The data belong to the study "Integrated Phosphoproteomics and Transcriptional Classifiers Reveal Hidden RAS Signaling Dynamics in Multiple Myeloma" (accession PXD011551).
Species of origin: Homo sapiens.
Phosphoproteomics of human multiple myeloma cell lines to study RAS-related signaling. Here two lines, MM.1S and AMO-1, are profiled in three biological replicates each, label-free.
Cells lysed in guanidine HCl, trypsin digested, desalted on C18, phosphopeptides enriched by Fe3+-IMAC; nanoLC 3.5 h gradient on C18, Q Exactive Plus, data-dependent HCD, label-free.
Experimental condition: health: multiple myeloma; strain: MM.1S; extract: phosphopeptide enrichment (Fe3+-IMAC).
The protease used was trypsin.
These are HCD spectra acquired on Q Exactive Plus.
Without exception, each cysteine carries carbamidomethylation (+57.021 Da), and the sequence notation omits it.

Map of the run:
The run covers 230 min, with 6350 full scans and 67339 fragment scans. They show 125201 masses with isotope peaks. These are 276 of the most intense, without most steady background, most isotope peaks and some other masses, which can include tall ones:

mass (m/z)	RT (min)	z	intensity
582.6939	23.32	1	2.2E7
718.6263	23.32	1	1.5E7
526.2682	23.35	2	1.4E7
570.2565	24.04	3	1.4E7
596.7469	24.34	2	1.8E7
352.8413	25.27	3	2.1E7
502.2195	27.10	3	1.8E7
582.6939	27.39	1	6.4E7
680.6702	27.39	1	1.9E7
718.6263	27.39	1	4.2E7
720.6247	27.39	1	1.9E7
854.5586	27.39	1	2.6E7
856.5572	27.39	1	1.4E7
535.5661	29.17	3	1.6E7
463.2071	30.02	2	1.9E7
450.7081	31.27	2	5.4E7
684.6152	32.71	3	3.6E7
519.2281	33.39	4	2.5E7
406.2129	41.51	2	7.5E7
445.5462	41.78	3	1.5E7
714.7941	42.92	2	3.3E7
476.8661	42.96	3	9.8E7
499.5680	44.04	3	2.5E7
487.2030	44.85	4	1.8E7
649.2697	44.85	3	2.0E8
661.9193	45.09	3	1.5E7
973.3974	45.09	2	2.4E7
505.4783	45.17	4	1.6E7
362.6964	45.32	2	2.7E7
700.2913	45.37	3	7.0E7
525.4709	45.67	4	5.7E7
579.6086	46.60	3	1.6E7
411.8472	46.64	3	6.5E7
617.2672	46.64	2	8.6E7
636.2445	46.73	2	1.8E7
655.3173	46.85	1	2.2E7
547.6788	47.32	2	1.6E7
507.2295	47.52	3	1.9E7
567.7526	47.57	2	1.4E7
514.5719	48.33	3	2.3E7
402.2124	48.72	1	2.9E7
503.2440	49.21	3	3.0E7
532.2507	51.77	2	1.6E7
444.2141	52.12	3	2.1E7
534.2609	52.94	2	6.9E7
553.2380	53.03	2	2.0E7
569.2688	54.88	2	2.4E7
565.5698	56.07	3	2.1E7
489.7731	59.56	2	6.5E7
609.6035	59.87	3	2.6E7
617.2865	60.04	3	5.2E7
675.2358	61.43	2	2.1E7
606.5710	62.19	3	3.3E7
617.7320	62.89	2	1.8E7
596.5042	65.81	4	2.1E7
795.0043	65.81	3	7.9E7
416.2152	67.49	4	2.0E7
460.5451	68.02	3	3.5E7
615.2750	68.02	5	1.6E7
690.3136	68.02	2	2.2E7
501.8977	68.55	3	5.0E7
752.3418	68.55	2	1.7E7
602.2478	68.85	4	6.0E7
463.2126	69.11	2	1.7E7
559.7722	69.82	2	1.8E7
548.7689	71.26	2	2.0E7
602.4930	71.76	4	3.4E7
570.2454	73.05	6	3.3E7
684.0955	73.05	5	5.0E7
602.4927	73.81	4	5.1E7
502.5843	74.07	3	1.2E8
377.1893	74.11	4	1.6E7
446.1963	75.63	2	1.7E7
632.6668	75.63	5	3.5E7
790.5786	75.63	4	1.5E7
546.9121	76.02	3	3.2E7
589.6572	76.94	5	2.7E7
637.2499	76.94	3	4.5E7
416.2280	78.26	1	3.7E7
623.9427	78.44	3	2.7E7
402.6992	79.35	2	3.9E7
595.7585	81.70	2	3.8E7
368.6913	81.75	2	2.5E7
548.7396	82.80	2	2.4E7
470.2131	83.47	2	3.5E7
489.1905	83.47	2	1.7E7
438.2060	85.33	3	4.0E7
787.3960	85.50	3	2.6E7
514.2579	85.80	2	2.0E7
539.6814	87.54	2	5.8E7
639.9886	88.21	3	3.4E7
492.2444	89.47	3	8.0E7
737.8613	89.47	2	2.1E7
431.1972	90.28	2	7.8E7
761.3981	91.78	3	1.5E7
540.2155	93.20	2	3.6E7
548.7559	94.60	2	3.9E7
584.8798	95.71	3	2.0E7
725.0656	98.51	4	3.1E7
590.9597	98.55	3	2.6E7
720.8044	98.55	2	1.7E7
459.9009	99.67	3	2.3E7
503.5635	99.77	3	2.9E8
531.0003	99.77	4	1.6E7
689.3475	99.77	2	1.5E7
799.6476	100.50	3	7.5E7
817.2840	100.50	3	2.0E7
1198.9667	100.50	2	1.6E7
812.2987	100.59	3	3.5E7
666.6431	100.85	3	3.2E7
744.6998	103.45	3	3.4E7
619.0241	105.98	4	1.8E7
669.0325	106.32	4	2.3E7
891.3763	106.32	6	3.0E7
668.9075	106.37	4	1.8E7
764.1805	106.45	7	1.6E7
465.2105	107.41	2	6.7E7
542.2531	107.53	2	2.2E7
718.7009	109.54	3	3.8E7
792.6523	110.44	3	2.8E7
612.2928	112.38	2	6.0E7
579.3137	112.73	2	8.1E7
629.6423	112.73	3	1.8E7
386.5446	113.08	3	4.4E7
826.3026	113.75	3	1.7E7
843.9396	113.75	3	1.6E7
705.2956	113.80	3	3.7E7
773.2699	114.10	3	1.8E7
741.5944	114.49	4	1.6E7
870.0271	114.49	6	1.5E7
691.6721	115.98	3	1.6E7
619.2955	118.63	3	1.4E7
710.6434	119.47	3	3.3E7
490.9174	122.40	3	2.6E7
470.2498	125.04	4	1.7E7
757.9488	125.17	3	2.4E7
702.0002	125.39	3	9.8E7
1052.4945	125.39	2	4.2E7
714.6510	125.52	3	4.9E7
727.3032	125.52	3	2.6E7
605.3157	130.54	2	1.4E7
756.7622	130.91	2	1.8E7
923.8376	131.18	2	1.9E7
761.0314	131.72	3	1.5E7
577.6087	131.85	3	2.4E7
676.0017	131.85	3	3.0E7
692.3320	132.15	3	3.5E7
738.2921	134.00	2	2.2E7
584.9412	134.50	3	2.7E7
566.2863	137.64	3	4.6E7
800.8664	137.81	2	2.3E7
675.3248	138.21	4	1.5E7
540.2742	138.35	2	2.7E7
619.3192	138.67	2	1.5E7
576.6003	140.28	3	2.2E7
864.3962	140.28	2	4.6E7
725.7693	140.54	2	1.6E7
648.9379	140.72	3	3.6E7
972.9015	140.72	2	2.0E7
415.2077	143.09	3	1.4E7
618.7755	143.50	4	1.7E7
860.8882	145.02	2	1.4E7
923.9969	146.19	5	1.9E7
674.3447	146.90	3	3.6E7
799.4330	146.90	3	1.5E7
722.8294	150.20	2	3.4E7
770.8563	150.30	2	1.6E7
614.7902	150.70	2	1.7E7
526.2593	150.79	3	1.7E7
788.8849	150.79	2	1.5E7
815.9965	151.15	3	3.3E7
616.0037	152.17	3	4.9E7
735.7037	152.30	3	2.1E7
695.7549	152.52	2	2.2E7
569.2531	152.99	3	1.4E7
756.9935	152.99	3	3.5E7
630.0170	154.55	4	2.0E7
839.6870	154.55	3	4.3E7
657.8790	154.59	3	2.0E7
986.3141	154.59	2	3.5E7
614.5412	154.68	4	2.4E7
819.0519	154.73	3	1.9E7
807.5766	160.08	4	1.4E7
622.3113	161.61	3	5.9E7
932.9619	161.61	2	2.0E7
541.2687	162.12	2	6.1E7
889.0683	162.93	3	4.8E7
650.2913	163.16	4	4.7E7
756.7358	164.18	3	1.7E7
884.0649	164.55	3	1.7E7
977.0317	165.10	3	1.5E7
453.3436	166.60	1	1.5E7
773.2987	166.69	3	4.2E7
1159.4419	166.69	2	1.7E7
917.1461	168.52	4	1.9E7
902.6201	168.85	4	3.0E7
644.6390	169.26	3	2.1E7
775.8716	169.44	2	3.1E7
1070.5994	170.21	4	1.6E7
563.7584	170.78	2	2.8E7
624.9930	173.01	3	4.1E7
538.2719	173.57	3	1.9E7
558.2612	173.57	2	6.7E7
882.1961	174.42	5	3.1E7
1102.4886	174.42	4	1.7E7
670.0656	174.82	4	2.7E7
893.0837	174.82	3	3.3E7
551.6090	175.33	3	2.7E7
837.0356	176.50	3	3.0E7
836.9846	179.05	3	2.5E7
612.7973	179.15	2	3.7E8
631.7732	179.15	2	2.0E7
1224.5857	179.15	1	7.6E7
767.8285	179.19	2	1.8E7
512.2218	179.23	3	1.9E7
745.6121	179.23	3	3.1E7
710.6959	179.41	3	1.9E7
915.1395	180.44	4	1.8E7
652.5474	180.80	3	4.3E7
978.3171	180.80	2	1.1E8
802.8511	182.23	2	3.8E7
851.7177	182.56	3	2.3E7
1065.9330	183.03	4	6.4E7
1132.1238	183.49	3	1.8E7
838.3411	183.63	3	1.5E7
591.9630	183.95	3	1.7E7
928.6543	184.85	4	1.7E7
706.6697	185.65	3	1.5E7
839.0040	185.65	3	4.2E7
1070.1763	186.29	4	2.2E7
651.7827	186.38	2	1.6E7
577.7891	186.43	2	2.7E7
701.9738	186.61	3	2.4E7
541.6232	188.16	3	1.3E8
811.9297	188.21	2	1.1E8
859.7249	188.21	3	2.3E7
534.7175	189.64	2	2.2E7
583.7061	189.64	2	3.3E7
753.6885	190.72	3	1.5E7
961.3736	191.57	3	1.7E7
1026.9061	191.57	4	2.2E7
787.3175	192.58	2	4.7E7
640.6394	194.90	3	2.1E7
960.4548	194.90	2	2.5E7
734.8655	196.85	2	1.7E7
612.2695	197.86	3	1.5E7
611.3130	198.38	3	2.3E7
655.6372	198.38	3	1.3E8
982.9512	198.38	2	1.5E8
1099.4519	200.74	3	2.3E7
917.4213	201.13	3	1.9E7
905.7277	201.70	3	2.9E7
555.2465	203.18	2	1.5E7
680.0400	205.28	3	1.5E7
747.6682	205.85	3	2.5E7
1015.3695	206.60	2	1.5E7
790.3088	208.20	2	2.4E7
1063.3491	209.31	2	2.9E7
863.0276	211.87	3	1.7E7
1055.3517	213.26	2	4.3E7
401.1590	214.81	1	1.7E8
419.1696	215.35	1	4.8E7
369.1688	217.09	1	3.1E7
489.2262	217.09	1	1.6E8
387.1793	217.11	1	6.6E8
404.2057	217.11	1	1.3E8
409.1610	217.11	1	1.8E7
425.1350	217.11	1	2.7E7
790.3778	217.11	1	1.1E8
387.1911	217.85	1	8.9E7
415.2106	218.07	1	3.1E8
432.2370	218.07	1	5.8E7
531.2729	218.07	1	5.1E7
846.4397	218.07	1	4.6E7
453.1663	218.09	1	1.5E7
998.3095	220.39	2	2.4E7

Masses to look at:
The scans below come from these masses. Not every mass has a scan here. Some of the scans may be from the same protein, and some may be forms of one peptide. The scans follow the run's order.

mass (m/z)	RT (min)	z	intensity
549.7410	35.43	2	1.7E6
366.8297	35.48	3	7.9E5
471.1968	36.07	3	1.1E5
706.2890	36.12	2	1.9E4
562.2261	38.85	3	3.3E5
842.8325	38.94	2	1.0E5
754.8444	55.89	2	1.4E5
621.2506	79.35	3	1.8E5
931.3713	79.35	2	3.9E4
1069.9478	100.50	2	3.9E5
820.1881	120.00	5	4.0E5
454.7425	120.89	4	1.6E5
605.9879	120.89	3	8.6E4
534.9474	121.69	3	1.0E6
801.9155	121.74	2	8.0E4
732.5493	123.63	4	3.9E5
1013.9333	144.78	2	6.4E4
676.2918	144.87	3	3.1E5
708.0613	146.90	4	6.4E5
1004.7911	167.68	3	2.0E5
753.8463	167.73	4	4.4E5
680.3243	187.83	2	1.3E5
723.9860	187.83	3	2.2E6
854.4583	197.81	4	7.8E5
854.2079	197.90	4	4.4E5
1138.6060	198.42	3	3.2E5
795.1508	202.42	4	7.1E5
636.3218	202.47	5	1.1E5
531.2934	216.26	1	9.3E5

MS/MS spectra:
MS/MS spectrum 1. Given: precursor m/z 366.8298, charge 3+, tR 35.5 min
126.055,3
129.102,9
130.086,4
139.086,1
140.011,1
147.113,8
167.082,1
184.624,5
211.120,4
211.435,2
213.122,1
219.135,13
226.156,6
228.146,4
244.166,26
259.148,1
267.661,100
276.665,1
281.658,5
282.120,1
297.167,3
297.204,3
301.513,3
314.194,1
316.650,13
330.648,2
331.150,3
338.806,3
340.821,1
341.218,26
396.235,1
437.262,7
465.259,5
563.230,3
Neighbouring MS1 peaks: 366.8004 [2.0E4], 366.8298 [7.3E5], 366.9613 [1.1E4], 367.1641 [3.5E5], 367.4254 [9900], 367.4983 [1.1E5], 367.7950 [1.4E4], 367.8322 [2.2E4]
Annotation: 147.113 = y1 +K | 244.166 = y2 +P | 341.218 = y3 +P | 228.146 = b2 +AR | 129.102 = y1-H2O | 130.086 = y1-NH3 | 226.156 = y2-H2O | 211.120 = b2-NH3 | 297.167 = b3-H3PO4 | 396.235 = b4-H3PO4 | 563.230 = b5-H3PO4 | 282.120 = b5-H3PO4^2 | 330.648 = b6-H3PO4^2
Proposed peptides: {"ARS(ph)VS(ph)PPPK": "99%"}
Protein: Serine/arginine-rich splicing factor 6 (SRSF6, Q13247)

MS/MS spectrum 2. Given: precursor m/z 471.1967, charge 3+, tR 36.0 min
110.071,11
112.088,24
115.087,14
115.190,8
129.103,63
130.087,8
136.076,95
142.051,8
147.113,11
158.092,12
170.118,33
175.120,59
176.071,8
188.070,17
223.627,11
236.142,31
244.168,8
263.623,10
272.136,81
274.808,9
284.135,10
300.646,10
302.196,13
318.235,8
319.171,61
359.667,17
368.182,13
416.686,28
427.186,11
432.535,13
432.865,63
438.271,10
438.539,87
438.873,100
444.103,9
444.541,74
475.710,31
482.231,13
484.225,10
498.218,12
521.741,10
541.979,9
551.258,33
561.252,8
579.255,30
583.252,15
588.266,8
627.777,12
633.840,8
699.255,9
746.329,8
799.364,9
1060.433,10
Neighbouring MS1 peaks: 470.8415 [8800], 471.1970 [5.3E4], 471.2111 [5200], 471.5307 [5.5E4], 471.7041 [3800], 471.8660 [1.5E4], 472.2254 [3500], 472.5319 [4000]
Annotation: 175.120 = y1 +R | 319.171 = y3 +GS | 482.231 = y4 +Y | 272.136 = b2 +RD | 300.646 = b5^2 +RDG | 158.092 = y1-NH3 | 551.258 = y5-H3PO4 | 521.741 = y9-H3PO4^2 | 579.255 = y10-H3PO4^2 | 263.623 = b4-NH3^2 | 583.252 = b5-NH3 | 746.329 = b6-NH3 | 416.686 = b7-H3PO4^2 | 498.218 = b8-H3PO4^2 | 438.539 = precursor-H3PO4^3 | 112.088 = imm. R-NH3 | 136.076 = imm. Y | 438.873 = precursor-H3PO4^3 M+1
Proposed peptides: {"RDRDGYS(ph)YGSR": "99%"}
Protein: Serine/arginine-rich splicing factor 6 (SRSF6, Q13247)

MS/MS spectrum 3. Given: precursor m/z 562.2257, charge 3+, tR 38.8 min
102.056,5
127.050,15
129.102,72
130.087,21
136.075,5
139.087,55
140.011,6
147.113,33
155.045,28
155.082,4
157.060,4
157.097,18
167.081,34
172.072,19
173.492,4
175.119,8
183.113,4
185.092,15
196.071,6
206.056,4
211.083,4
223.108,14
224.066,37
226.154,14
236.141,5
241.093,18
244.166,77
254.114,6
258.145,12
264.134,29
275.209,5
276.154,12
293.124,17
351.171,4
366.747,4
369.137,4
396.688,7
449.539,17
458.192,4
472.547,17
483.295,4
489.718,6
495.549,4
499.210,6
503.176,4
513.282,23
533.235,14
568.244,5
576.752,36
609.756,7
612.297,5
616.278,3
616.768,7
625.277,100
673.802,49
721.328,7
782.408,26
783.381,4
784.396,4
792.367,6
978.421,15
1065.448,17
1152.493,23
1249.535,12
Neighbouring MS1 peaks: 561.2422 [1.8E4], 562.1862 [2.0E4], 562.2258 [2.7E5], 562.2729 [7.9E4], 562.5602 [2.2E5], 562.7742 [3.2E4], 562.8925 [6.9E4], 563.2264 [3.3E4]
Annotation: 147.113 = y1 +K | 276.154 = y2 +E | 721.328 = y5 +CRE | 792.367 = y6 +A | 396.688 = y6^2 | 978.421 = y8 +GE | 489.718 = y8^2 | 533.235 = y9^2 +S | 1152.493 = y10 +S | 576.752 = y10^2 | 1249.535 = y11 +P | 625.277 = y11^2 | 673.802 = y12^2 +P | 449.539 = y12^3 | 172.072 = b2 +GN | 129.102 = y1-H2O | 130.087 = y1-NH3 | 258.145 = y2-H2O | 568.244 = y10-NH3^2 | 616.278 = y11-H2O^2 | 616.768 = y11-NH3^2 | 155.045 = b2-NH3 | 241.093 = b3-H3PO4 | 157.097 = int. PS-CO | 167.081 = int. PS-H2O | 185.092 = int. PS | 102.056 = imm. E
Proposed peptides: {"GNS(ph)PPSSGEACREEK": "99%"}
Protein: N-alpha-acetyltransferase 10 (NAA10, P41227)

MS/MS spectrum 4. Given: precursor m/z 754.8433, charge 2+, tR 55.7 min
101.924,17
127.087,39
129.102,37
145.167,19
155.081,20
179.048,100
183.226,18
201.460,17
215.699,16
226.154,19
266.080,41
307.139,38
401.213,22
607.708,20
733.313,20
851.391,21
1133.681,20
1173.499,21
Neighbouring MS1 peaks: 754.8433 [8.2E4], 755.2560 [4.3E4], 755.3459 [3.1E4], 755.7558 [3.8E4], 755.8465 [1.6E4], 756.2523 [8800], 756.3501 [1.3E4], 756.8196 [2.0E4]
Annotation: 179.048 = y1 +C | 266.080 = y2 +S | 733.313 = y6 | 155.081 = b2 +GP | 127.087 = a2 | 226.154 = int. PK
Proposed peptides: {"GPST(ph)PKKPLEQSC": "70%", "GPS(ph)TPKKPLEQSC": "15%"}
Same sequence; the site is what is uncertain.
Protein: Isoform 4 of Ubiquitin carboxyl-terminal hydrolase 15 (USP15, Q9Y4E8-4)

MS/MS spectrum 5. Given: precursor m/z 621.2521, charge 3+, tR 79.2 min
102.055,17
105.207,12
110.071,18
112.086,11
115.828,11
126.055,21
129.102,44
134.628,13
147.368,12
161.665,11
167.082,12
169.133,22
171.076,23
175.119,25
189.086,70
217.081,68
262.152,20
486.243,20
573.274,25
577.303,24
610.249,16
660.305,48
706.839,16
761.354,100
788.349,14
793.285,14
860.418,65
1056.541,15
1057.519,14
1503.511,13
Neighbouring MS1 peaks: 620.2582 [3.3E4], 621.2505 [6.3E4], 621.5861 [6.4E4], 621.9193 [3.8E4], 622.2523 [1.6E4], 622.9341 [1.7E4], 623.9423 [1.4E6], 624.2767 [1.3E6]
Annotation: 175.119 = y1 +R | 262.152 = y2 +S | 486.243 = y4 +SH | 573.274 = y5 +S | 660.305 = y6 +S | 761.354 = y7 +T | 860.418 = y8 +V | 1056.541 = y10 +PV | 577.303 = y11^2 +P | 217.081 = b2 +SE | 189.086 = a2 | 102.055 = imm. E | 110.071 = imm. H | 112.086 = imm. R-NH3
Proposed peptides: {"SEASS(ph)S(ph)PPVVTSSSHSR": "40%", "SEAS(ph)SS(ph)PPVVTSSSHSR": "40%", "SEAS(ph)S(ph)SPPVVTSSSHSR": "15%"}
Same sequence; the site is what is uncertain.
Protein: Transcription factor SOX-2 (SOX2, P48431)

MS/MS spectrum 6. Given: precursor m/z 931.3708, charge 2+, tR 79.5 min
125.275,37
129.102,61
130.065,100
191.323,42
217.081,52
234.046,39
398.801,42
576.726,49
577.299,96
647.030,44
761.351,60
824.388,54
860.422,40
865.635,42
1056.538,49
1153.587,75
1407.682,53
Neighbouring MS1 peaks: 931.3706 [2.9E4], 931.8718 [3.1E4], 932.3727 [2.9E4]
Annotation: 761.351 = y7 | 860.422 = y8 +V | 1056.538 = y10 +PV | 1153.587 = y11 +P | 577.299 = y11^2 | 217.081 = b2 +SE
Proposed peptides: {"SEASS(ph)S(ph)PPVVTSSSHSR": "35%", "SEAS(ph)SS(ph)PPVVTSSSHSR": "25%", "SEAS(ph)S(ph)SPPVVTSSSHSR": "20%", "S(ph)EASSS(ph)PPVVTSSSHSR": "5%"}
Same sequence; the site is what is uncertain.
Protein: Transcription factor SOX-2 (SOX2, P48431)

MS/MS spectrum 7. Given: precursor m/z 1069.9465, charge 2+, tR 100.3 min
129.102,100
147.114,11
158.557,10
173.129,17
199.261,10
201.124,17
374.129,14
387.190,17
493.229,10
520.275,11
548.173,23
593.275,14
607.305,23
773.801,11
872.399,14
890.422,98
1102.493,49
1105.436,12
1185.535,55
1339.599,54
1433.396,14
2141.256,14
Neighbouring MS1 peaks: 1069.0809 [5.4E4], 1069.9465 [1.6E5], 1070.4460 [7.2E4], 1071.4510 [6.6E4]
Annotation: 147.114 = y1 +K | 520.275 = y6 | 607.305 = y7 +S | 890.422 = y10 +PAD | 1102.493 = y12 +PD | 201.124 = b2 +SL | 129.102 = y1-H2O | 1185.535 = y13-H3PO4 | 593.275 = y13-H3PO4^2 | 1339.599 = y15-H3PO4 | 173.129 = a2 | 374.129 = int. SDNG | 548.173 = int. PGT(ph)PD
Proposed peptides: {"SLSDNGQPGT(ph)PDPADSGGTSAK": "90%"}
Protein: Small subunit processome component 20 homolog (UTP20, O75691)

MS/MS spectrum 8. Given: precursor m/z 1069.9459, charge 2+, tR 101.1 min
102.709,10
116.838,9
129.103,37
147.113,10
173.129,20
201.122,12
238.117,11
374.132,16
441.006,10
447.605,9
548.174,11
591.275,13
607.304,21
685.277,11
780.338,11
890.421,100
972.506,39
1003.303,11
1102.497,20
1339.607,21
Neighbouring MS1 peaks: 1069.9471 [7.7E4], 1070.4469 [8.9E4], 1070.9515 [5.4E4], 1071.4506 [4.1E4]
Same precursor as scan 7. The peaks in common include that scan's b2, y1, y7, y10 and y12.
Annotation: 147.113 = y1 +K | 607.304 = y7 | 890.421 = y10 +PAD | 1102.497 = y12 +PD | 201.122 = b2 +SL | 129.103 = y1-H2O | 1339.607 = y15-H3PO4 | 685.277 = b7-NH3 | 173.129 = a2 | 374.132 = int. SDNG | 548.174 = int. PGT(ph)PD
Proposed peptides: {"SLSDNGQPGT(ph)PDPADSGGTSAK": "90%"}
Protein: Small subunit processome component 20 homolog (UTP20, O75691)

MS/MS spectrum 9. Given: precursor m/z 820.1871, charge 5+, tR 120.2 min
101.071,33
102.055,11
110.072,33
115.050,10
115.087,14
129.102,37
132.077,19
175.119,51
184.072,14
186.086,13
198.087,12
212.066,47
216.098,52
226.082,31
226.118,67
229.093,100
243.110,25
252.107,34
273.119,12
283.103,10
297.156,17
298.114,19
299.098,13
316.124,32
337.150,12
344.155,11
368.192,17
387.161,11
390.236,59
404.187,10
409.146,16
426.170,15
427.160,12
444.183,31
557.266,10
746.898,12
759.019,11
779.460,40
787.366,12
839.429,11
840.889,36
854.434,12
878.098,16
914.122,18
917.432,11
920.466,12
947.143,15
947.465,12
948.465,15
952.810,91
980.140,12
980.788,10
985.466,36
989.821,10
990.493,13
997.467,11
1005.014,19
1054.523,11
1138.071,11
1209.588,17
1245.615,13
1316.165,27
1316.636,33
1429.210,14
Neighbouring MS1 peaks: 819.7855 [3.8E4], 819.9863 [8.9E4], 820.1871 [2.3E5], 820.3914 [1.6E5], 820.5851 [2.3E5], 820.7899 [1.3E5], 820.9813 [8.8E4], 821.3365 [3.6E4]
Annotation: 175.119 = y1 +R | 779.460 = y6 | 390.236 = y6^2 | 997.467 = y18^2 | 985.466 = y28^3 | 229.093 = b2 +NN | 316.124 = b3 +S | 444.183 = b4 +Q | 557.266 = b5 +I | 746.898 = y14-H3PO4^2 | 787.366 = y14-NH3^2 | 839.429 = y16-H3PO4^2 | 948.465 = y18-H3PO4^2 | 1005.014 = y19-H3PO4^2 | 1209.588 = y23-H3PO4^2 | 1316.165 = y26-H3PO4^2 | 212.066 = b2-NH3 | 298.114 = b3-H2O | 299.098 = b3-NH3 | 426.170 = b4-H2O | 427.160 = b4-NH3 | 186.086 = int. GQ | 198.087 = int. SQ-H2O | 216.098 = int. SQ | 226.118 = int. QP | 243.110 = int. QN | 252.107 = int. HN | 273.119 = int. SGQ | 297.156 = int. PQA | 344.155 = int. ASGQ | 368.192 = int. PQAA | 387.161 = int. SGQN | 101.071 = imm. Q | 110.072 = imm. H
Proposed peptides: {"NNSQIASGQNQPQAAAGSHQLSMGQPHNAAGPS(ph)PHTLRR picked at isotope +1": "80%"}
Protein: Rho GTPase-activating protein 17 (ARHGAP17, Q68EM7), if the peptide is right

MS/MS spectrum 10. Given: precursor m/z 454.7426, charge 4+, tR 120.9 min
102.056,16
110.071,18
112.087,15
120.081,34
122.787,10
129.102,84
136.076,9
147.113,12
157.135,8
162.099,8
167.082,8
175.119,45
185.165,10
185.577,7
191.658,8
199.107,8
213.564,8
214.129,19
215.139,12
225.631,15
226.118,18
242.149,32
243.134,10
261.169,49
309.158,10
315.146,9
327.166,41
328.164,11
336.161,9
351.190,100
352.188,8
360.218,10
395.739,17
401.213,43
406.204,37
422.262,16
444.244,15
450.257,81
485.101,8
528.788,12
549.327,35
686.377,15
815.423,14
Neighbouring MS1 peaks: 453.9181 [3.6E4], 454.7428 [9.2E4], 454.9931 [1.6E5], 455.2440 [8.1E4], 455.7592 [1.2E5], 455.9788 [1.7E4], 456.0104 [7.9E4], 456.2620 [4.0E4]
Annotation: 147.113 = y1 +K | 214.129 = b2 +GR | 351.190 = b3 +H | 450.257 = b4 +V | 225.631 = b4^2 | 549.327 = b5 +V | 360.218 = b7^2 +LG | 395.739 = b8^2 +A | 129.102 = y1-H2O | 213.564 = y3-NH3^2 | 444.244 = y4-H3PO4 | 686.377 = y6-H3PO4 | 815.423 = y7-H3PO4 | 528.788 = y10-H3PO4^2 | 422.262 = a4 | 242.149 = int. LGA | 102.056 = imm. E | 110.071 = imm. H | 112.087 = imm. R-NH3
Proposed peptides: {"GRHVVLGAIENKVES(ph)K": "99%"}
Protein: N-alpha-acetyltransferase 10 (NAA10, P41227)

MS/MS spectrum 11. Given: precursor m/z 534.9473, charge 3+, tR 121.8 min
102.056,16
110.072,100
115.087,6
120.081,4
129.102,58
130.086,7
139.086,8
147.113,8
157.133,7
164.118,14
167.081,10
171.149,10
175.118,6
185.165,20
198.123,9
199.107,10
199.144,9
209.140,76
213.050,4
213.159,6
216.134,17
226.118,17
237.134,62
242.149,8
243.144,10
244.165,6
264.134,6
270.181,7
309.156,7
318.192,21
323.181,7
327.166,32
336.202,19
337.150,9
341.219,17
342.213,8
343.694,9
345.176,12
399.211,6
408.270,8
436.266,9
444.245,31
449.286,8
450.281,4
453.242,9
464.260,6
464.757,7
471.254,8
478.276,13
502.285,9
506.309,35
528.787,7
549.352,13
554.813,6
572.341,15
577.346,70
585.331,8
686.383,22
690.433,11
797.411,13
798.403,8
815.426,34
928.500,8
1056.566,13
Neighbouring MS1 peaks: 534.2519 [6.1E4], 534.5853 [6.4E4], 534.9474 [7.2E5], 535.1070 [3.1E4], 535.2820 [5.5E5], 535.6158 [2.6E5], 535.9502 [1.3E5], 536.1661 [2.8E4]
Against scan 10, this peptide measures about 213.12 Da lighter. Shared peaks include scan 10's y1. Moved by the same mass: scan 10's b4 to 237.134 (b2 here), b5 to 336.202 (b3 here).
Annotation: 147.113 = y1 +K | 237.134 = b2 +HV | 336.202 = b3 +V | 449.286 = b4 +L | 506.309 = b5 +G | 577.346 = b6 +A | 690.433 = b7 +I | 129.102 = y1-H2O | 130.086 = y1-NH3 | 216.134 = y2-H3PO4 | 345.176 = y3-H3PO4 | 444.245 = y4-H3PO4 | 572.341 = y5-H3PO4 | 686.383 = y6-H3PO4 | 343.694 = y6-H3PO4^2 | 815.426 = y7-H3PO4 | 928.500 = y8-H3PO4 | 464.757 = y8-H3PO4^2 | 1056.566 = y10-H3PO4 | 528.787 = y10-H3PO4^2 | 585.331 = y11-H3PO4^2 | 318.192 = b3-H2O | 209.140 = a2 | 549.352 = a6 | 502.285 = precursor-H3PO4^3 | 171.149 = int. VV-CO | 185.165 = int. VL-CO | 199.144 = int. VV | 213.159 = int. VL | 242.149 = int. LGA | 243.144 = int. NK | 270.181 = int. VLG | 341.219 = int. VLGA | 342.213 = int. NKV | 471.254 = int. ENKV | 102.056 = imm. E | 110.072 = imm. H
Proposed peptides: {"HVVLGAIENKVES(ph)K": "99%"}
Protein: N-alpha-acetyltransferase 10 (NAA10, P41227)

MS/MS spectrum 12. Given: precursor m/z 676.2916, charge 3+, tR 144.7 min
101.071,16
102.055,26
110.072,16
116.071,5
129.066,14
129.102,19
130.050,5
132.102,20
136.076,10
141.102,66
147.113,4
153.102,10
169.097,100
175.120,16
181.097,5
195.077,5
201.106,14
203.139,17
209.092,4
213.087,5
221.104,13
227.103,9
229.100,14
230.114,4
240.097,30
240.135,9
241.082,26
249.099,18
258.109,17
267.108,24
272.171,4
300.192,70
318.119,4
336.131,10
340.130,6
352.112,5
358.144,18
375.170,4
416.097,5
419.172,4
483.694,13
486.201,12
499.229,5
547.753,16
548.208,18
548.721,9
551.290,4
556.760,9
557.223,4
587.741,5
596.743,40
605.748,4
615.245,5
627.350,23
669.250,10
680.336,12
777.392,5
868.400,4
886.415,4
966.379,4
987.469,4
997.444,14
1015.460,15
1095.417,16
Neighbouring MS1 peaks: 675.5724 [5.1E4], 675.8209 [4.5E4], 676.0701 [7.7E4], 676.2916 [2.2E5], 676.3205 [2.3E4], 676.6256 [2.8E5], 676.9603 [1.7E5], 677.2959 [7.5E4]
Annotation: 132.102 = y1 +L | 203.139 = y2 +A | 300.192 = y3 +P | 267.108 = b2 +EH | 557.223 = b9^2 | 605.748 = b10^2 +P | 249.099 = b2-H2O | 336.131 = b3-H3PO4 | 416.097 = b3-H2O | 669.250 = b5-H2O | 419.172 = b7-H2O^2 | 886.415 = b8-H3PO4 | 966.379 = b8-H2O | 483.694 = b8-H2O^2 | 1015.460 = b9-H3PO4 | 1095.417 = b9-H2O | 556.760 = b10-H3PO4^2 | 596.743 = b10-H2O^2 | 102.055 = a1 | 340.130 = int. EPM-H2O | 358.144 = int. EPM | 486.201 = int. PMEQ | 551.290 = int. PRPAE | 615.245 = int. PMEQE | 680.336 = int. PRPAEE | 101.071 = imm. Q | 110.072 = imm. H
Proposed peptides: {"EHS(ph)PRPAEEPMEQEPAL": "99%"}
Protein: Histone deacetylase 5 (HDAC5, Q9UQL6)

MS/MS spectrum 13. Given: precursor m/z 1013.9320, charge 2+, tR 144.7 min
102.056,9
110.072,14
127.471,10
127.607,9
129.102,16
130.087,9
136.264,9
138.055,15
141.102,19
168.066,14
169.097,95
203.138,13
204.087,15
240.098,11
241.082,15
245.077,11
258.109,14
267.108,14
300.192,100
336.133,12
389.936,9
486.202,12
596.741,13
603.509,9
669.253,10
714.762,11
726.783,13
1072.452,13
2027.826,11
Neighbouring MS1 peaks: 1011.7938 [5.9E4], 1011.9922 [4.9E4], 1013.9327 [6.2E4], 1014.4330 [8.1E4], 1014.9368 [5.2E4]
The same neutral mass as scan 12, in a different charge state and at about the same time. Recurring here: that scan's b2, y2 and y3.
Annotation: 203.138 = y2 +AL | 300.192 = y3 +P | 267.108 = b2 +EH | 336.133 = b3-H3PO4 | 669.253 = b5-H2O | 596.741 = b10-H2O^2 | 726.783 = b12-H2O^2 | 102.056 = a1 | 486.202 = int. PMEQ | 110.072 = imm. H
Proposed peptides: {"EHS(ph)PRPAEEPMEQEPAL": "90%"}
Protein: Histone deacetylase 5 (HDAC5, Q9UQL6)

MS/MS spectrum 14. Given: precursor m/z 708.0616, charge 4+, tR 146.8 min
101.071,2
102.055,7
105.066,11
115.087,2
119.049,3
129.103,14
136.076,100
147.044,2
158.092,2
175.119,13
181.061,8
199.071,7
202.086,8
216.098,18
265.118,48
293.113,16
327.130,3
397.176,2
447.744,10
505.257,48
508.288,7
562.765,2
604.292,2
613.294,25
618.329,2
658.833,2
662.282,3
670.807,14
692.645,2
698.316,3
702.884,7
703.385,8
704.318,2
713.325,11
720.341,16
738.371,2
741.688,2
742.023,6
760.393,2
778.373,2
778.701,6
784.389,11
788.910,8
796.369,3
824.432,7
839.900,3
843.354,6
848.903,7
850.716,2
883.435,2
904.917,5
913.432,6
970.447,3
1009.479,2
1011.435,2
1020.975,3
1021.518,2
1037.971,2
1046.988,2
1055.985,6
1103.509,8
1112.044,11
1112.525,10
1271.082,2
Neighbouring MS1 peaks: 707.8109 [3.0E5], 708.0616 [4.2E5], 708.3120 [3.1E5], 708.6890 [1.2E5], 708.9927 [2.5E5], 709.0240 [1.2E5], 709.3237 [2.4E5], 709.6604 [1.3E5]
Annotation: 175.119 = y1 +R | 508.288 = y4 +GYL | 738.371 = y6 +TE | 447.744 = y7^2 +R | 505.257 = y8^2 +D | 562.765 = y9^2 +D | 613.294 = y10^2 +T | 670.807 = y11^2 +D | 720.341 = y12^2 +V | 784.389 = y13^2 +K | 848.903 = y14^2 +E | 913.432 = y15^2 +E | 970.447 = y16^2 +N | 1020.975 = y17^2 +T | 293.113 = b2 +YE | 158.092 = y1-NH3 | 604.292 = y10-H2O^2 | 839.900 = y14-H2O^2 | 904.917 = y15-NH3^2 | 265.118 = a2 | 216.098 = int. SQ | 101.071 = imm. Q | 102.055 = imm. E | 136.076 = imm. Y
Proposed peptides: {"YESQLS(ph)TNEEKVDTDDRTEGYLR picked at isotope +1": "60%", "YES(ph)QLSTNEEKVDTDDRTEGYLR picked at isotope +1": "35%"}
Same sequence; the site is what is uncertain.
Protein: Zinc transporter ZIP6 (SLC39A6, Q13433)

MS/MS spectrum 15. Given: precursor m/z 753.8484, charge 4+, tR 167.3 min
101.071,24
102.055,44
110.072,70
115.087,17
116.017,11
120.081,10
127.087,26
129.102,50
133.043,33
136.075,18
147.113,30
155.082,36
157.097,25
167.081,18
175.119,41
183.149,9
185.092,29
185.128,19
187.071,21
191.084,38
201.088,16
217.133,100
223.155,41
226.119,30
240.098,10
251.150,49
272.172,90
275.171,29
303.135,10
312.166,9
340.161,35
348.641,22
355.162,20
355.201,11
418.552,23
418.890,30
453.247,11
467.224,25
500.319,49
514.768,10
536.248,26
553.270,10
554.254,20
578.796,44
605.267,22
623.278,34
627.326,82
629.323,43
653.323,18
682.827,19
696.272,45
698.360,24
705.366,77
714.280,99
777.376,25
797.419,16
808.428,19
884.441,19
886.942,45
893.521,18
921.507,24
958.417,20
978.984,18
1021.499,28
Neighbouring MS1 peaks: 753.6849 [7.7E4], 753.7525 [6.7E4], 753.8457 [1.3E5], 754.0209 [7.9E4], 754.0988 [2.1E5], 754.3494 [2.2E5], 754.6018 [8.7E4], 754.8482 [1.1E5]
Annotation: 147.113 = y1 +K | 275.171 = y3 +GA | 629.323 = y6 +PEQ | 251.150 = b2 +HI | 467.224 = b4 +SE | 554.254 = b5 +S | 714.280 = b6 +C | 129.102 = y1-H2O | 797.419 = y8-H3PO4 | 884.441 = y9-H3PO4 | 1021.499 = y10-H3PO4 | 886.942 = y18-H3PO4^2 | 978.984 = y20-H3PO4^2 | 536.248 = b5-H2O | 696.272 = b6-H2O | 348.641 = b6-H2O^2 | 223.155 = a2 | 340.161 = int. PGGQ | 355.162 = int. PEQ | 453.247 = int. PGGQL | 101.071 = imm. Q | 102.055 = imm. E | 110.072 = imm. H | 120.081 = imm. F | 133.043 = imm. C(cam)
Proposed peptides: {"HISESCPFPSPGGQLAEVHSVS(ph)PEQGAK": "85%"}
Protein: Probable ATP-dependent RNA helicase DDX59 (DDX59, Q5T1V6)

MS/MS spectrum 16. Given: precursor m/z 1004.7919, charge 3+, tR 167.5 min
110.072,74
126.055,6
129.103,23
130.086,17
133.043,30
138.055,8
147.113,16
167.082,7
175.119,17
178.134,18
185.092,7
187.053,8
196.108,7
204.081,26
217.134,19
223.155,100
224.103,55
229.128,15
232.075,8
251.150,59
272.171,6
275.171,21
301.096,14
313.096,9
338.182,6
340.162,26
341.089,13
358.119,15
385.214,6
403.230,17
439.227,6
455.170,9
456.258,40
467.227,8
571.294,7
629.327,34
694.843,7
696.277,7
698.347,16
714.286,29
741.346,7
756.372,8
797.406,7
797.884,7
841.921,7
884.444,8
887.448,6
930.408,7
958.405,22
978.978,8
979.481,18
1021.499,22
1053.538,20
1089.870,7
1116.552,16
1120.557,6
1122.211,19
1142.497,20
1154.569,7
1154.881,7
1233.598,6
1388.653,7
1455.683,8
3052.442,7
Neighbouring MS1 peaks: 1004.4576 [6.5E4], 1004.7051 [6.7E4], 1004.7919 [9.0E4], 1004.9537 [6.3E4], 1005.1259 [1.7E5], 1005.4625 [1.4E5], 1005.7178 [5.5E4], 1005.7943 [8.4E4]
Same neutral mass as scan 15, at another charge and at about the same time. Shared peaks include that scan's b2, b4, b6, y1, y3 and y6.
Annotation: 147.113 = y1 +K | 275.171 = y3 +GA | 403.230 = y4 +Q | 629.327 = y6 +PE | 251.150 = b2 +HI | 338.182 = b3 +S | 467.227 = b4 +E | 714.286 = b6 +SC | 958.405 = b8 +PF | 1142.497 = b10 +PS | 129.103 = y1-H2O | 130.086 = y1-NH3 | 698.347 = y7-H3PO4 | 884.444 = y9-H3PO4 | 1021.499 = y10-H3PO4 | 696.277 = b6-H2O | 223.155 = a2 | 439.227 = a4 | 930.408 = a8 | 167.082 = int. PS-H2O | 185.092 = int. PS | 340.162 = int. PGGQ | 110.072 = imm. H | 133.043 = imm. C(cam)
Proposed peptides: {"HISESCPFPSPGGQLAEVHSVS(ph)PEQGAK": "98%"}
Protein: Probable ATP-dependent RNA helicase DDX59 (DDX59, Q5T1V6)

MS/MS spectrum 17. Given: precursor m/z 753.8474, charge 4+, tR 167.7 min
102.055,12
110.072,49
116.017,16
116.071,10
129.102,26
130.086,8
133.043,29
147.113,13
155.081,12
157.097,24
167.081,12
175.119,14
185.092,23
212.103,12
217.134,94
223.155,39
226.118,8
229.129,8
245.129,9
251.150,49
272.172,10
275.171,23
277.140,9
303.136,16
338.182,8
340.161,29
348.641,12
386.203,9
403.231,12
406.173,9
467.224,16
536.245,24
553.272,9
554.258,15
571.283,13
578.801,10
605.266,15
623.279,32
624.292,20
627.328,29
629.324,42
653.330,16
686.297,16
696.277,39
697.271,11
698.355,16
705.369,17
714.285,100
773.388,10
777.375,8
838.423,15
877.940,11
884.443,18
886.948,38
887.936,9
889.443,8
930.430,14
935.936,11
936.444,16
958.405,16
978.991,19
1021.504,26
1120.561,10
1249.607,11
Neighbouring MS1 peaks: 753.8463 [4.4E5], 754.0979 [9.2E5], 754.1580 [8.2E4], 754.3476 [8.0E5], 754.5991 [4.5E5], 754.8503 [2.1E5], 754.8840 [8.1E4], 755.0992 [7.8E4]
The same precursor as scan 15 and at about the same time. The peaks in common include that scan's b2, b4, b5, b6, y1, y3 and y6.
Annotation: 147.113 = y1 +K | 275.171 = y3 +GA | 403.231 = y4 +Q | 629.324 = y6 +PE | 935.936 = y18^2 | 624.292 = y18^3 | 251.150 = b2 +HI | 338.182 = b3 +S | 467.224 = b4 +E | 554.258 = b5 +S | 714.285 = b6 +C | 406.173 = b7^2 +P | 958.405 = b8 +F | 129.102 = y1-H2O | 130.086 = y1-NH3 | 386.203 = y4-NH3 | 884.443 = y9-H3PO4 | 1021.504 = y10-H3PO4 | 1249.607 = y12-H3PO4 | 838.423 = y17-H3PO4^2 | 886.948 = y18-H3PO4^2 | 978.991 = y20-H3PO4^2 | 536.245 = b5-H2O | 696.277 = b6-H2O | 348.641 = b6-H2O^2 | 223.155 = a2 | 686.297 = a6 | 155.081 = int. PG | 157.097 = int. PS-CO | 167.081 = int. PS-H2O | 185.092 = int. PS | 212.103 = int. PGG | 217.134 = int. PF-CO | 245.129 = int. PF | 340.161 = int. PGGQ | 102.055 = imm. E | 110.072 = imm. H | 133.043 = imm. C(cam) | 936.444 = y18^2 M+1
Proposed peptides: {"HISESCPFPSPGGQLAEVHSVS(ph)PEQGAK": "90%", "HISESCPFPSPGGQLAEVHS(ph)VSPEQGAK": "5%"}
Same sequence; the site is what is uncertain.
Protein: Probable ATP-dependent RNA helicase DDX59 (DDX59, Q5T1V6)

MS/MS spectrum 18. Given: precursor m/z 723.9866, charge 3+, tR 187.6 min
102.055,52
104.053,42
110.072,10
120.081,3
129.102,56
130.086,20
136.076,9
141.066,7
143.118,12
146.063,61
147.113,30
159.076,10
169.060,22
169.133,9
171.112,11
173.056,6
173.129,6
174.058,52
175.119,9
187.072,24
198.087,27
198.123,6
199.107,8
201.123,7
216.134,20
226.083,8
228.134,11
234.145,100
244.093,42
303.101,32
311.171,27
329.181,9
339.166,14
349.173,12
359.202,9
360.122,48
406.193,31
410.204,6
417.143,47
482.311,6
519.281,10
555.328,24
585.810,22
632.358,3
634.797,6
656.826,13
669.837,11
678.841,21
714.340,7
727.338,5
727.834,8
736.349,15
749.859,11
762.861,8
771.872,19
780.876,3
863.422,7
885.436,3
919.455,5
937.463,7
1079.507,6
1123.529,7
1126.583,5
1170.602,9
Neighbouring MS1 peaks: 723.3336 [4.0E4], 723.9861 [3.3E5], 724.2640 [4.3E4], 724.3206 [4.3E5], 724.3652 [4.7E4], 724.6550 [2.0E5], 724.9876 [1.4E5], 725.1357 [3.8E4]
Annotation: 147.113 = y1 +K | 234.145 = y2 +S | 349.173 = y3 +D | 406.193 = y4 +G | 519.281 = y5 +L | 632.358 = y6 +L | 634.797 = y11^2 | 727.834 = y13^2 +GE | 174.058 = b1 +(ac)-M | 303.101 = b2 +E | 360.122 = b3 +G | 417.143 = b4 +G | 129.102 = y1-H2O | 130.086 = y1-NH3 | 216.134 = y2-H2O | 1170.602 = y11-H3PO4 | 585.810 = y11-H3PO4^2 | 678.841 = y13-H3PO4^2 | 736.349 = y14-H3PO4^2 | 771.872 = y15-H3PO4^2 | 885.436 = y18-H3PO4^2 | 146.063 = a1 | 143.118 = int. GL-CO | 159.076 = int. EG-CO | 169.060 = int. EG-H2O | 171.112 = int. GL | 173.056 = int. DG | 187.072 = int. EG | 226.083 = int. EGG-H2O | 228.134 = int. GGL | 244.093 = int. EGG | 102.055 = imm. E | 104.053 = imm. M
Proposed peptides: {"(ac)-MEGGLADGEPDRTS(ph)LLGDSK": "70%", "(ac)-MEGGLADGEPDRT(ph)SLLGDSK": "25%"}
Same sequence; the site is what is uncertain.
Protein: Oxysterol-binding protein-related protein 8 (OSBPL8, Q9BZF1)

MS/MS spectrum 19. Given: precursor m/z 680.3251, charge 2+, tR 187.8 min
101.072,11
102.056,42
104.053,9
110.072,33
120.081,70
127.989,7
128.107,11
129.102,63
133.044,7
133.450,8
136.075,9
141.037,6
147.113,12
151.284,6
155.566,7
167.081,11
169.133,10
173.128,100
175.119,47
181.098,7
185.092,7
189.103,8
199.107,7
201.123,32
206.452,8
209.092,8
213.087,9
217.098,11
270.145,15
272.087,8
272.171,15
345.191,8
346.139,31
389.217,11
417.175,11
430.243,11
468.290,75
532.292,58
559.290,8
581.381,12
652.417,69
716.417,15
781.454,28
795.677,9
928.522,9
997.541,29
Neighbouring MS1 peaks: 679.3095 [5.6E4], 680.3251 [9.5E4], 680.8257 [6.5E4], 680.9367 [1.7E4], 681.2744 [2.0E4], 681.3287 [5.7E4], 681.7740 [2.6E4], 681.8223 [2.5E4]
Annotation: 175.119 = y1 +R | 532.292 = y4 +PIM(ox) | 716.417 = y6 +AL | 201.123 = b2 +TV | 468.290 = y4-CH4SO | 581.381 = y5-CH4SO | 652.417 = y6-CH4SO | 781.454 = y7-CH4SO | 928.522 = y8-CH4SO | 270.145 = b3-H3PO4 | 173.128 = a2 | 102.056 = imm. E | 104.053 = imm. M | 120.081 = imm. F
Proposed peptides: {"TVS(ph)FEALPIM(ox)R": "98%"}
Protein: Serine/threonine-protein phosphatase 6 regulatory ankyrin repeat subunit A (ANKRD28, O15084)

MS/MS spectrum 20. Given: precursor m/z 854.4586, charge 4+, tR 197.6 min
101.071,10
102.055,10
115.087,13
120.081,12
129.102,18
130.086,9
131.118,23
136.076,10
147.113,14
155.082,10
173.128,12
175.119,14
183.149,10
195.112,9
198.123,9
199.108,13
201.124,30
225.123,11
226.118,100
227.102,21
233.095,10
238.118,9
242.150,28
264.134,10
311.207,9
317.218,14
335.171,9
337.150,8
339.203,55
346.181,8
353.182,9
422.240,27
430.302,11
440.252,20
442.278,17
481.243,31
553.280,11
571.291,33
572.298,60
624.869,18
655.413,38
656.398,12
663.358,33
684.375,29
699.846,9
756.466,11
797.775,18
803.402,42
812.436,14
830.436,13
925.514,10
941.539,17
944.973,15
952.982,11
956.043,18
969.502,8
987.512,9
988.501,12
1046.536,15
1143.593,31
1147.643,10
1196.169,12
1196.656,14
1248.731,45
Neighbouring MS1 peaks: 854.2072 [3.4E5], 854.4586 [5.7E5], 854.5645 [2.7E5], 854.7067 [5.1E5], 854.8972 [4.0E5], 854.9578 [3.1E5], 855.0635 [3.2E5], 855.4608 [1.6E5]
Annotation: 147.113 = y1 +K | 317.218 = y3 +GL | 430.302 = y4 +L | 655.413 = y6 +PQ | 756.466 = y7 +T | 941.539 = y9 +GQ | 1248.731 = y12 +PPL | 624.869 = y12^2 | 830.436 = y23^3 | 242.150 = b2 +LQ | 339.203 = b3 +P | 812.436 = b7 | 925.514 = b8 +I | 129.102 = y1-H2O | 130.086 = y1-NH3 | 956.043 = y18-H3PO4^2 | 1147.643 = y22-H3PO4^2 | 1196.169 = y23-H3PO4^2 | 225.123 = b2-NH3 | 311.207 = a3 | 346.181 = int. ITM | 353.182 = int. PPSA | 440.252 = int. PQIT | 481.243 = int. PPSAQ | 571.291 = int. PQITM | 684.375 = int. PQITMI | 101.071 = imm. Q | 572.298 = int. PQITM M+1
Proposed peptides: {"LQPQITMIPPSAQPPRTQT(ph)PPLGQTPQLGLK picked at isotope +1": "60%", "LQPQITMIPPSAQPPRT(ph)QTPPLGQTPQLGLK picked at isotope +1": "25%"}
Same sequence; the site is what is uncertain.
Protein: Eukaryotic translation initiation factor 4 gamma 2 (EIF4G2, P78344)

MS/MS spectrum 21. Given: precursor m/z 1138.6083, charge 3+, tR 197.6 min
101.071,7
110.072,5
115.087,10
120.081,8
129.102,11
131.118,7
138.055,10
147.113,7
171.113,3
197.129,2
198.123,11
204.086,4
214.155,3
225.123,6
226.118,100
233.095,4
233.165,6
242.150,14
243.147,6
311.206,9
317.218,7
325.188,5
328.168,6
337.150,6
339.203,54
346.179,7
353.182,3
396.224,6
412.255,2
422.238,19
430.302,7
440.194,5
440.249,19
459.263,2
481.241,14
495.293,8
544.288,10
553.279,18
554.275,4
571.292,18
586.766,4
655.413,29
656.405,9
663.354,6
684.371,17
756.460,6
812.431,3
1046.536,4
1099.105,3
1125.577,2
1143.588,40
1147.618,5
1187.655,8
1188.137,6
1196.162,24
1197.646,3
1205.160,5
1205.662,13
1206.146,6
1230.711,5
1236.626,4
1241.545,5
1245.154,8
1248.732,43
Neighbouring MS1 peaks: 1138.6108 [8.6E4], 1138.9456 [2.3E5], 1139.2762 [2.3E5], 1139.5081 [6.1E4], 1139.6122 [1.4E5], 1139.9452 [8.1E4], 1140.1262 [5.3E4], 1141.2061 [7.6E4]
Annotation: 147.113 = y1 +K | 317.218 = y3 +GL | 430.302 = y4 +L | 655.413 = y6 +PQ | 756.460 = y7 +T | 1248.732 = y12 | 1245.154 = y23^2 | 242.150 = b2 +LQ | 339.203 = b3 +P | 812.431 = b7 | 129.102 = y1-H2O | 1230.711 = y12-H2O | 1099.105 = y21-H3PO4^2 | 1196.162 = y23-H3PO4^2 | 1236.626 = y23-NH3^2 | 225.123 = b2-NH3 | 1188.137 = b22-H3PO4^2 | 214.155 = a2 | 311.206 = a3 | 328.168 = int. ITM-H2O | 346.179 = int. ITM | 353.182 = int. PPSA | 396.224 = int. PLGQ | 412.255 = int. QLGL | 440.249 = int. PQIT | 459.263 = int. ITMI | 481.241 = int. PPSAQ | 571.292 = int. PQITM | 684.371 = int. PQITMI | 101.071 = imm. Q
Proposed peptides: {"LQPQITMIPPSAQPPRTQT(ph)PPLGQTPQLGLK": "70%", "LQPQITMIPPSAQPPRT(ph)QTPPLGQTPQLGLK": "10%", "LQPQITMIPPS(ph)AQPPRTQTPPLGQTPQLGLK": "5%"}
Same sequence; the site is what is uncertain.
Protein: Eukaryotic translation initiation factor 4 gamma 2 (EIF4G2, P78344)

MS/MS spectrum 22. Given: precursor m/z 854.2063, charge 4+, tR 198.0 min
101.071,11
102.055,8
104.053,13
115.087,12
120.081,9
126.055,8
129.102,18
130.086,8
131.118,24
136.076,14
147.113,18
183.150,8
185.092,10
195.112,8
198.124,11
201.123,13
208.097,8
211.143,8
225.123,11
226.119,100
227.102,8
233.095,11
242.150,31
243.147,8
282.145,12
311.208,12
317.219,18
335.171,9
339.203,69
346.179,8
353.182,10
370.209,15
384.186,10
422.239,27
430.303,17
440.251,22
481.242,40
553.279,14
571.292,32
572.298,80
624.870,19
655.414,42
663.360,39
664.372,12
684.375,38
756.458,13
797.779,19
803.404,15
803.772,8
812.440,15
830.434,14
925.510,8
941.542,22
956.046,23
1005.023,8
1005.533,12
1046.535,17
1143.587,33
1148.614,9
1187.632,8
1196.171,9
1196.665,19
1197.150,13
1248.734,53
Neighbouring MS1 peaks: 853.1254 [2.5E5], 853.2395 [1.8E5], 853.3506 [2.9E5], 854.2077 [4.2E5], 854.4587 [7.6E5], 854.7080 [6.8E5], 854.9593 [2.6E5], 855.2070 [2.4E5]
Annotation: 147.113 = y1 +K | 317.219 = y3 +GL | 430.303 = y4 +L | 655.414 = y6 +PQ | 756.458 = y7 +T | 941.542 = y9 +GQ | 1248.734 = y12 +PPL | 624.870 = y12^2 | 1005.023 = y18^2 | 830.434 = y23^3 | 242.150 = b2 +LQ | 339.203 = b3 +P | 812.440 = b7 | 925.510 = b8 +I | 129.102 = y1-H2O | 130.086 = y1-NH3 | 956.046 = y18-H3PO4^2 | 1196.171 = y23-H3PO4^2 | 225.123 = b2-NH3 | 664.372 = b6-NH3 | 311.208 = a3 | 282.145 = int. PPS | 346.179 = int. ITM | 353.182 = int. PPSA | 384.186 = int. PSAQ | 440.251 = int. PQIT | 481.242 = int. PPSAQ | 571.292 = int. PQITM | 684.375 = int. PQITMI | 101.071 = imm. Q | 104.053 = imm. M | 1005.533 = y18^2 M+1 | 1196.665 = y23-H3PO4^2 M+1
Proposed peptides: {"LQPQITMIPPSAQPPRTQT(ph)PPLGQTPQLGLK": "65%", "LQPQITMIPPSAQPPRT(ph)QTPPLGQTPQLGLK": "25%"}
Same sequence; the site is what is uncertain.
Protein: Eukaryotic translation initiation factor 4 gamma 2 (EIF4G2, P78344)

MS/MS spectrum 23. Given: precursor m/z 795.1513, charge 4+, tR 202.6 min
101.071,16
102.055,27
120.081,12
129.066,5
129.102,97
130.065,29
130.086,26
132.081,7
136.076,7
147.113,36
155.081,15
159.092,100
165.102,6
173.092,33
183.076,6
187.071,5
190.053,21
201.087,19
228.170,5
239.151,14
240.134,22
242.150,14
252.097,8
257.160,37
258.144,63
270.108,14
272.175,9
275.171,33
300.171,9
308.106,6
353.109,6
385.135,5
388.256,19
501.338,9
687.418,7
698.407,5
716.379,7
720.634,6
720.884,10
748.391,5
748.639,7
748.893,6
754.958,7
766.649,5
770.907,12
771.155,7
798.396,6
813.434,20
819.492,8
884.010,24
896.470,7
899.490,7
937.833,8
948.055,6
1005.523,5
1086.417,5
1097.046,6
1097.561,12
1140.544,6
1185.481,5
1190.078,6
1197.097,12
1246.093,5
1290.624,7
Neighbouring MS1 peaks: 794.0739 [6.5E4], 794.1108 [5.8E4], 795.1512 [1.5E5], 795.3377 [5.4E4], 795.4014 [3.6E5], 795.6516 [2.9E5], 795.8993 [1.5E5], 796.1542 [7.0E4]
Annotation: 147.113 = y1 +K | 275.171 = y2 +Q | 388.256 = y3 +I | 501.338 = y4 +L | 687.418 = y5 +W | 819.492 = y14^2 | 884.010 = y15^2 +E | 948.055 = y16^2 +K | 201.087 = b2 +AE | 1246.093 = b22^2 | 129.102 = y1-H2O | 130.086 = y1-NH3 | 257.160 = y2-H2O | 258.144 = y2-NH3 | 183.076 = b2-H2O | 270.108 = b3-H3PO4 | 385.135 = b4-H3PO4 | 1086.417 = b10-H3PO4 | 1185.481 = b11-H3PO4 | 1140.544 = b21-H3PO4^2 | 1197.097 = b22-H3PO4^2 | 173.092 = a2 | 187.071 = int. GE | 228.170 = int. VK | 242.150 = int. IQ | 272.175 = int. LW-CO | 300.171 = int. LW | 101.071 = imm. Q | 102.055 = imm. E | 159.092 = imm. W
Proposed peptides: {"AES(ph)DGEEKEEVKEELGRPATLLWLIQK": "99%"}
Protein: Small subunit processome component 20 homolog (UTP20, O75691)

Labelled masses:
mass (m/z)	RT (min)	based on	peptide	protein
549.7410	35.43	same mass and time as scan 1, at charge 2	ARS(ph)VS(ph)PPPK	SRSF6
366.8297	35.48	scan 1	ARS(ph)VS(ph)PPPK	SRSF6
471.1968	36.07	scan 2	RDRDGYS(ph)YGSR	SRSF6
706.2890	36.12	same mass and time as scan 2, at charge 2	RDRDGYS(ph)YGSR	SRSF6
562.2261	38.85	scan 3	GNS(ph)PPSSGEACREEK	NAA10
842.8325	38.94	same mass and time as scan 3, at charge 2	GNS(ph)PPSSGEACREEK	NAA10
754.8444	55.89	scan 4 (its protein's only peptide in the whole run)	GPST(ph)PKKPLEQSC (site uncertain)	USP15 (rests on one peptide)
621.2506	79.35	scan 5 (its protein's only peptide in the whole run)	SEASS(ph)S(ph)PPVVTSSSHSR (site uncertain)	SOX2 (rests on one peptide)
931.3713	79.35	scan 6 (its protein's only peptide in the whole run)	SEASS(ph)S(ph)PPVVTSSSHSR (site uncertain)	SOX2 (rests on one peptide)
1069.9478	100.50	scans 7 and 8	SLSDNGQPGT(ph)PDPADSGGTSAK	UTP20
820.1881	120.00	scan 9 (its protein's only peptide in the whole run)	NNSQIASGQNQPQAAAGSHQLSMGQPHNAAGPS(ph)PHTLRR picked at isotope +1 (uncertain)	ARHGAP17, if the peptide is right (rests on one peptide)
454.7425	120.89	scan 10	GRHVVLGAIENKVES(ph)K	NAA10
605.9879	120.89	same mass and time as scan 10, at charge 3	GRHVVLGAIENKVES(ph)K	NAA10
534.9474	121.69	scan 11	HVVLGAIENKVES(ph)K	NAA10
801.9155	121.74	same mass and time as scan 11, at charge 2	HVVLGAIENKVES(ph)K	NAA10
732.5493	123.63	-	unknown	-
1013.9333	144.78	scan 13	EHS(ph)PRPAEEPMEQEPAL	HDAC5
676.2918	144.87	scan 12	EHS(ph)PRPAEEPMEQEPAL	HDAC5
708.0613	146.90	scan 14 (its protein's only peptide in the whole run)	YESQLS(ph)TNEEKVDTDDRTEGYLR picked at isotope +1 (site uncertain)	SLC39A6 (rests on one peptide)
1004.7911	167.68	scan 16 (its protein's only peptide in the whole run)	HISESCPFPSPGGQLAEVHSVS(ph)PEQGAK	DDX59 (rests on one peptide)
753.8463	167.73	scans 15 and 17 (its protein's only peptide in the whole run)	HISESCPFPSPGGQLAEVHSVS(ph)PEQGAK (site uncertain)	DDX59 (rests on one peptide)
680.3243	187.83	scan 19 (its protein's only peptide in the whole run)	TVS(ph)FEALPIM(ox)R	ANKRD28 (rests on one peptide)
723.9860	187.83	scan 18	(ac)-MEGGLADGEPDRTS(ph)LLGDSK (site uncertain)	OSBPL8
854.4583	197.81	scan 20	LQPQITMIPPSAQPPRTQT(ph)PPLGQTPQLGLK picked at isotope +1 (site uncertain)	EIF4G2
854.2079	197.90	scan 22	LQPQITMIPPSAQPPRTQT(ph)PPLGQTPQLGLK (site uncertain)	EIF4G2
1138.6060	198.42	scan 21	LQPQITMIPPSAQPPRTQT(ph)PPLGQTPQLGLK (site uncertain)	EIF4G2
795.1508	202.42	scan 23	AES(ph)DGEEKEEVKEELGRPATLLWLIQK	UTP20
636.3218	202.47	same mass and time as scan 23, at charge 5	AES(ph)DGEEKEEVKEELGRPATLLWLIQK	UTP20
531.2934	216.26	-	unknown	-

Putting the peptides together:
- Scans 1 and 2: 2 peptides of Serine/arginine-rich splicing factor 6 (SRSF6, Q13247). These scans cover residues 75-85 and 312-320 of its 344 residues.
- Scans 3, 10 and 11: 3 peptides of N-alpha-acetyltransferase 10 (NAA10, P41227). These scans cover residues 168-198 of its 235 residues.
- Scans 7, 8 and 23: 2 peptides of Small subunit processome component 20 homolog (UTP20, O75691). These scans cover residues 1732-1753 and 2599-2625 of its 2785 residues.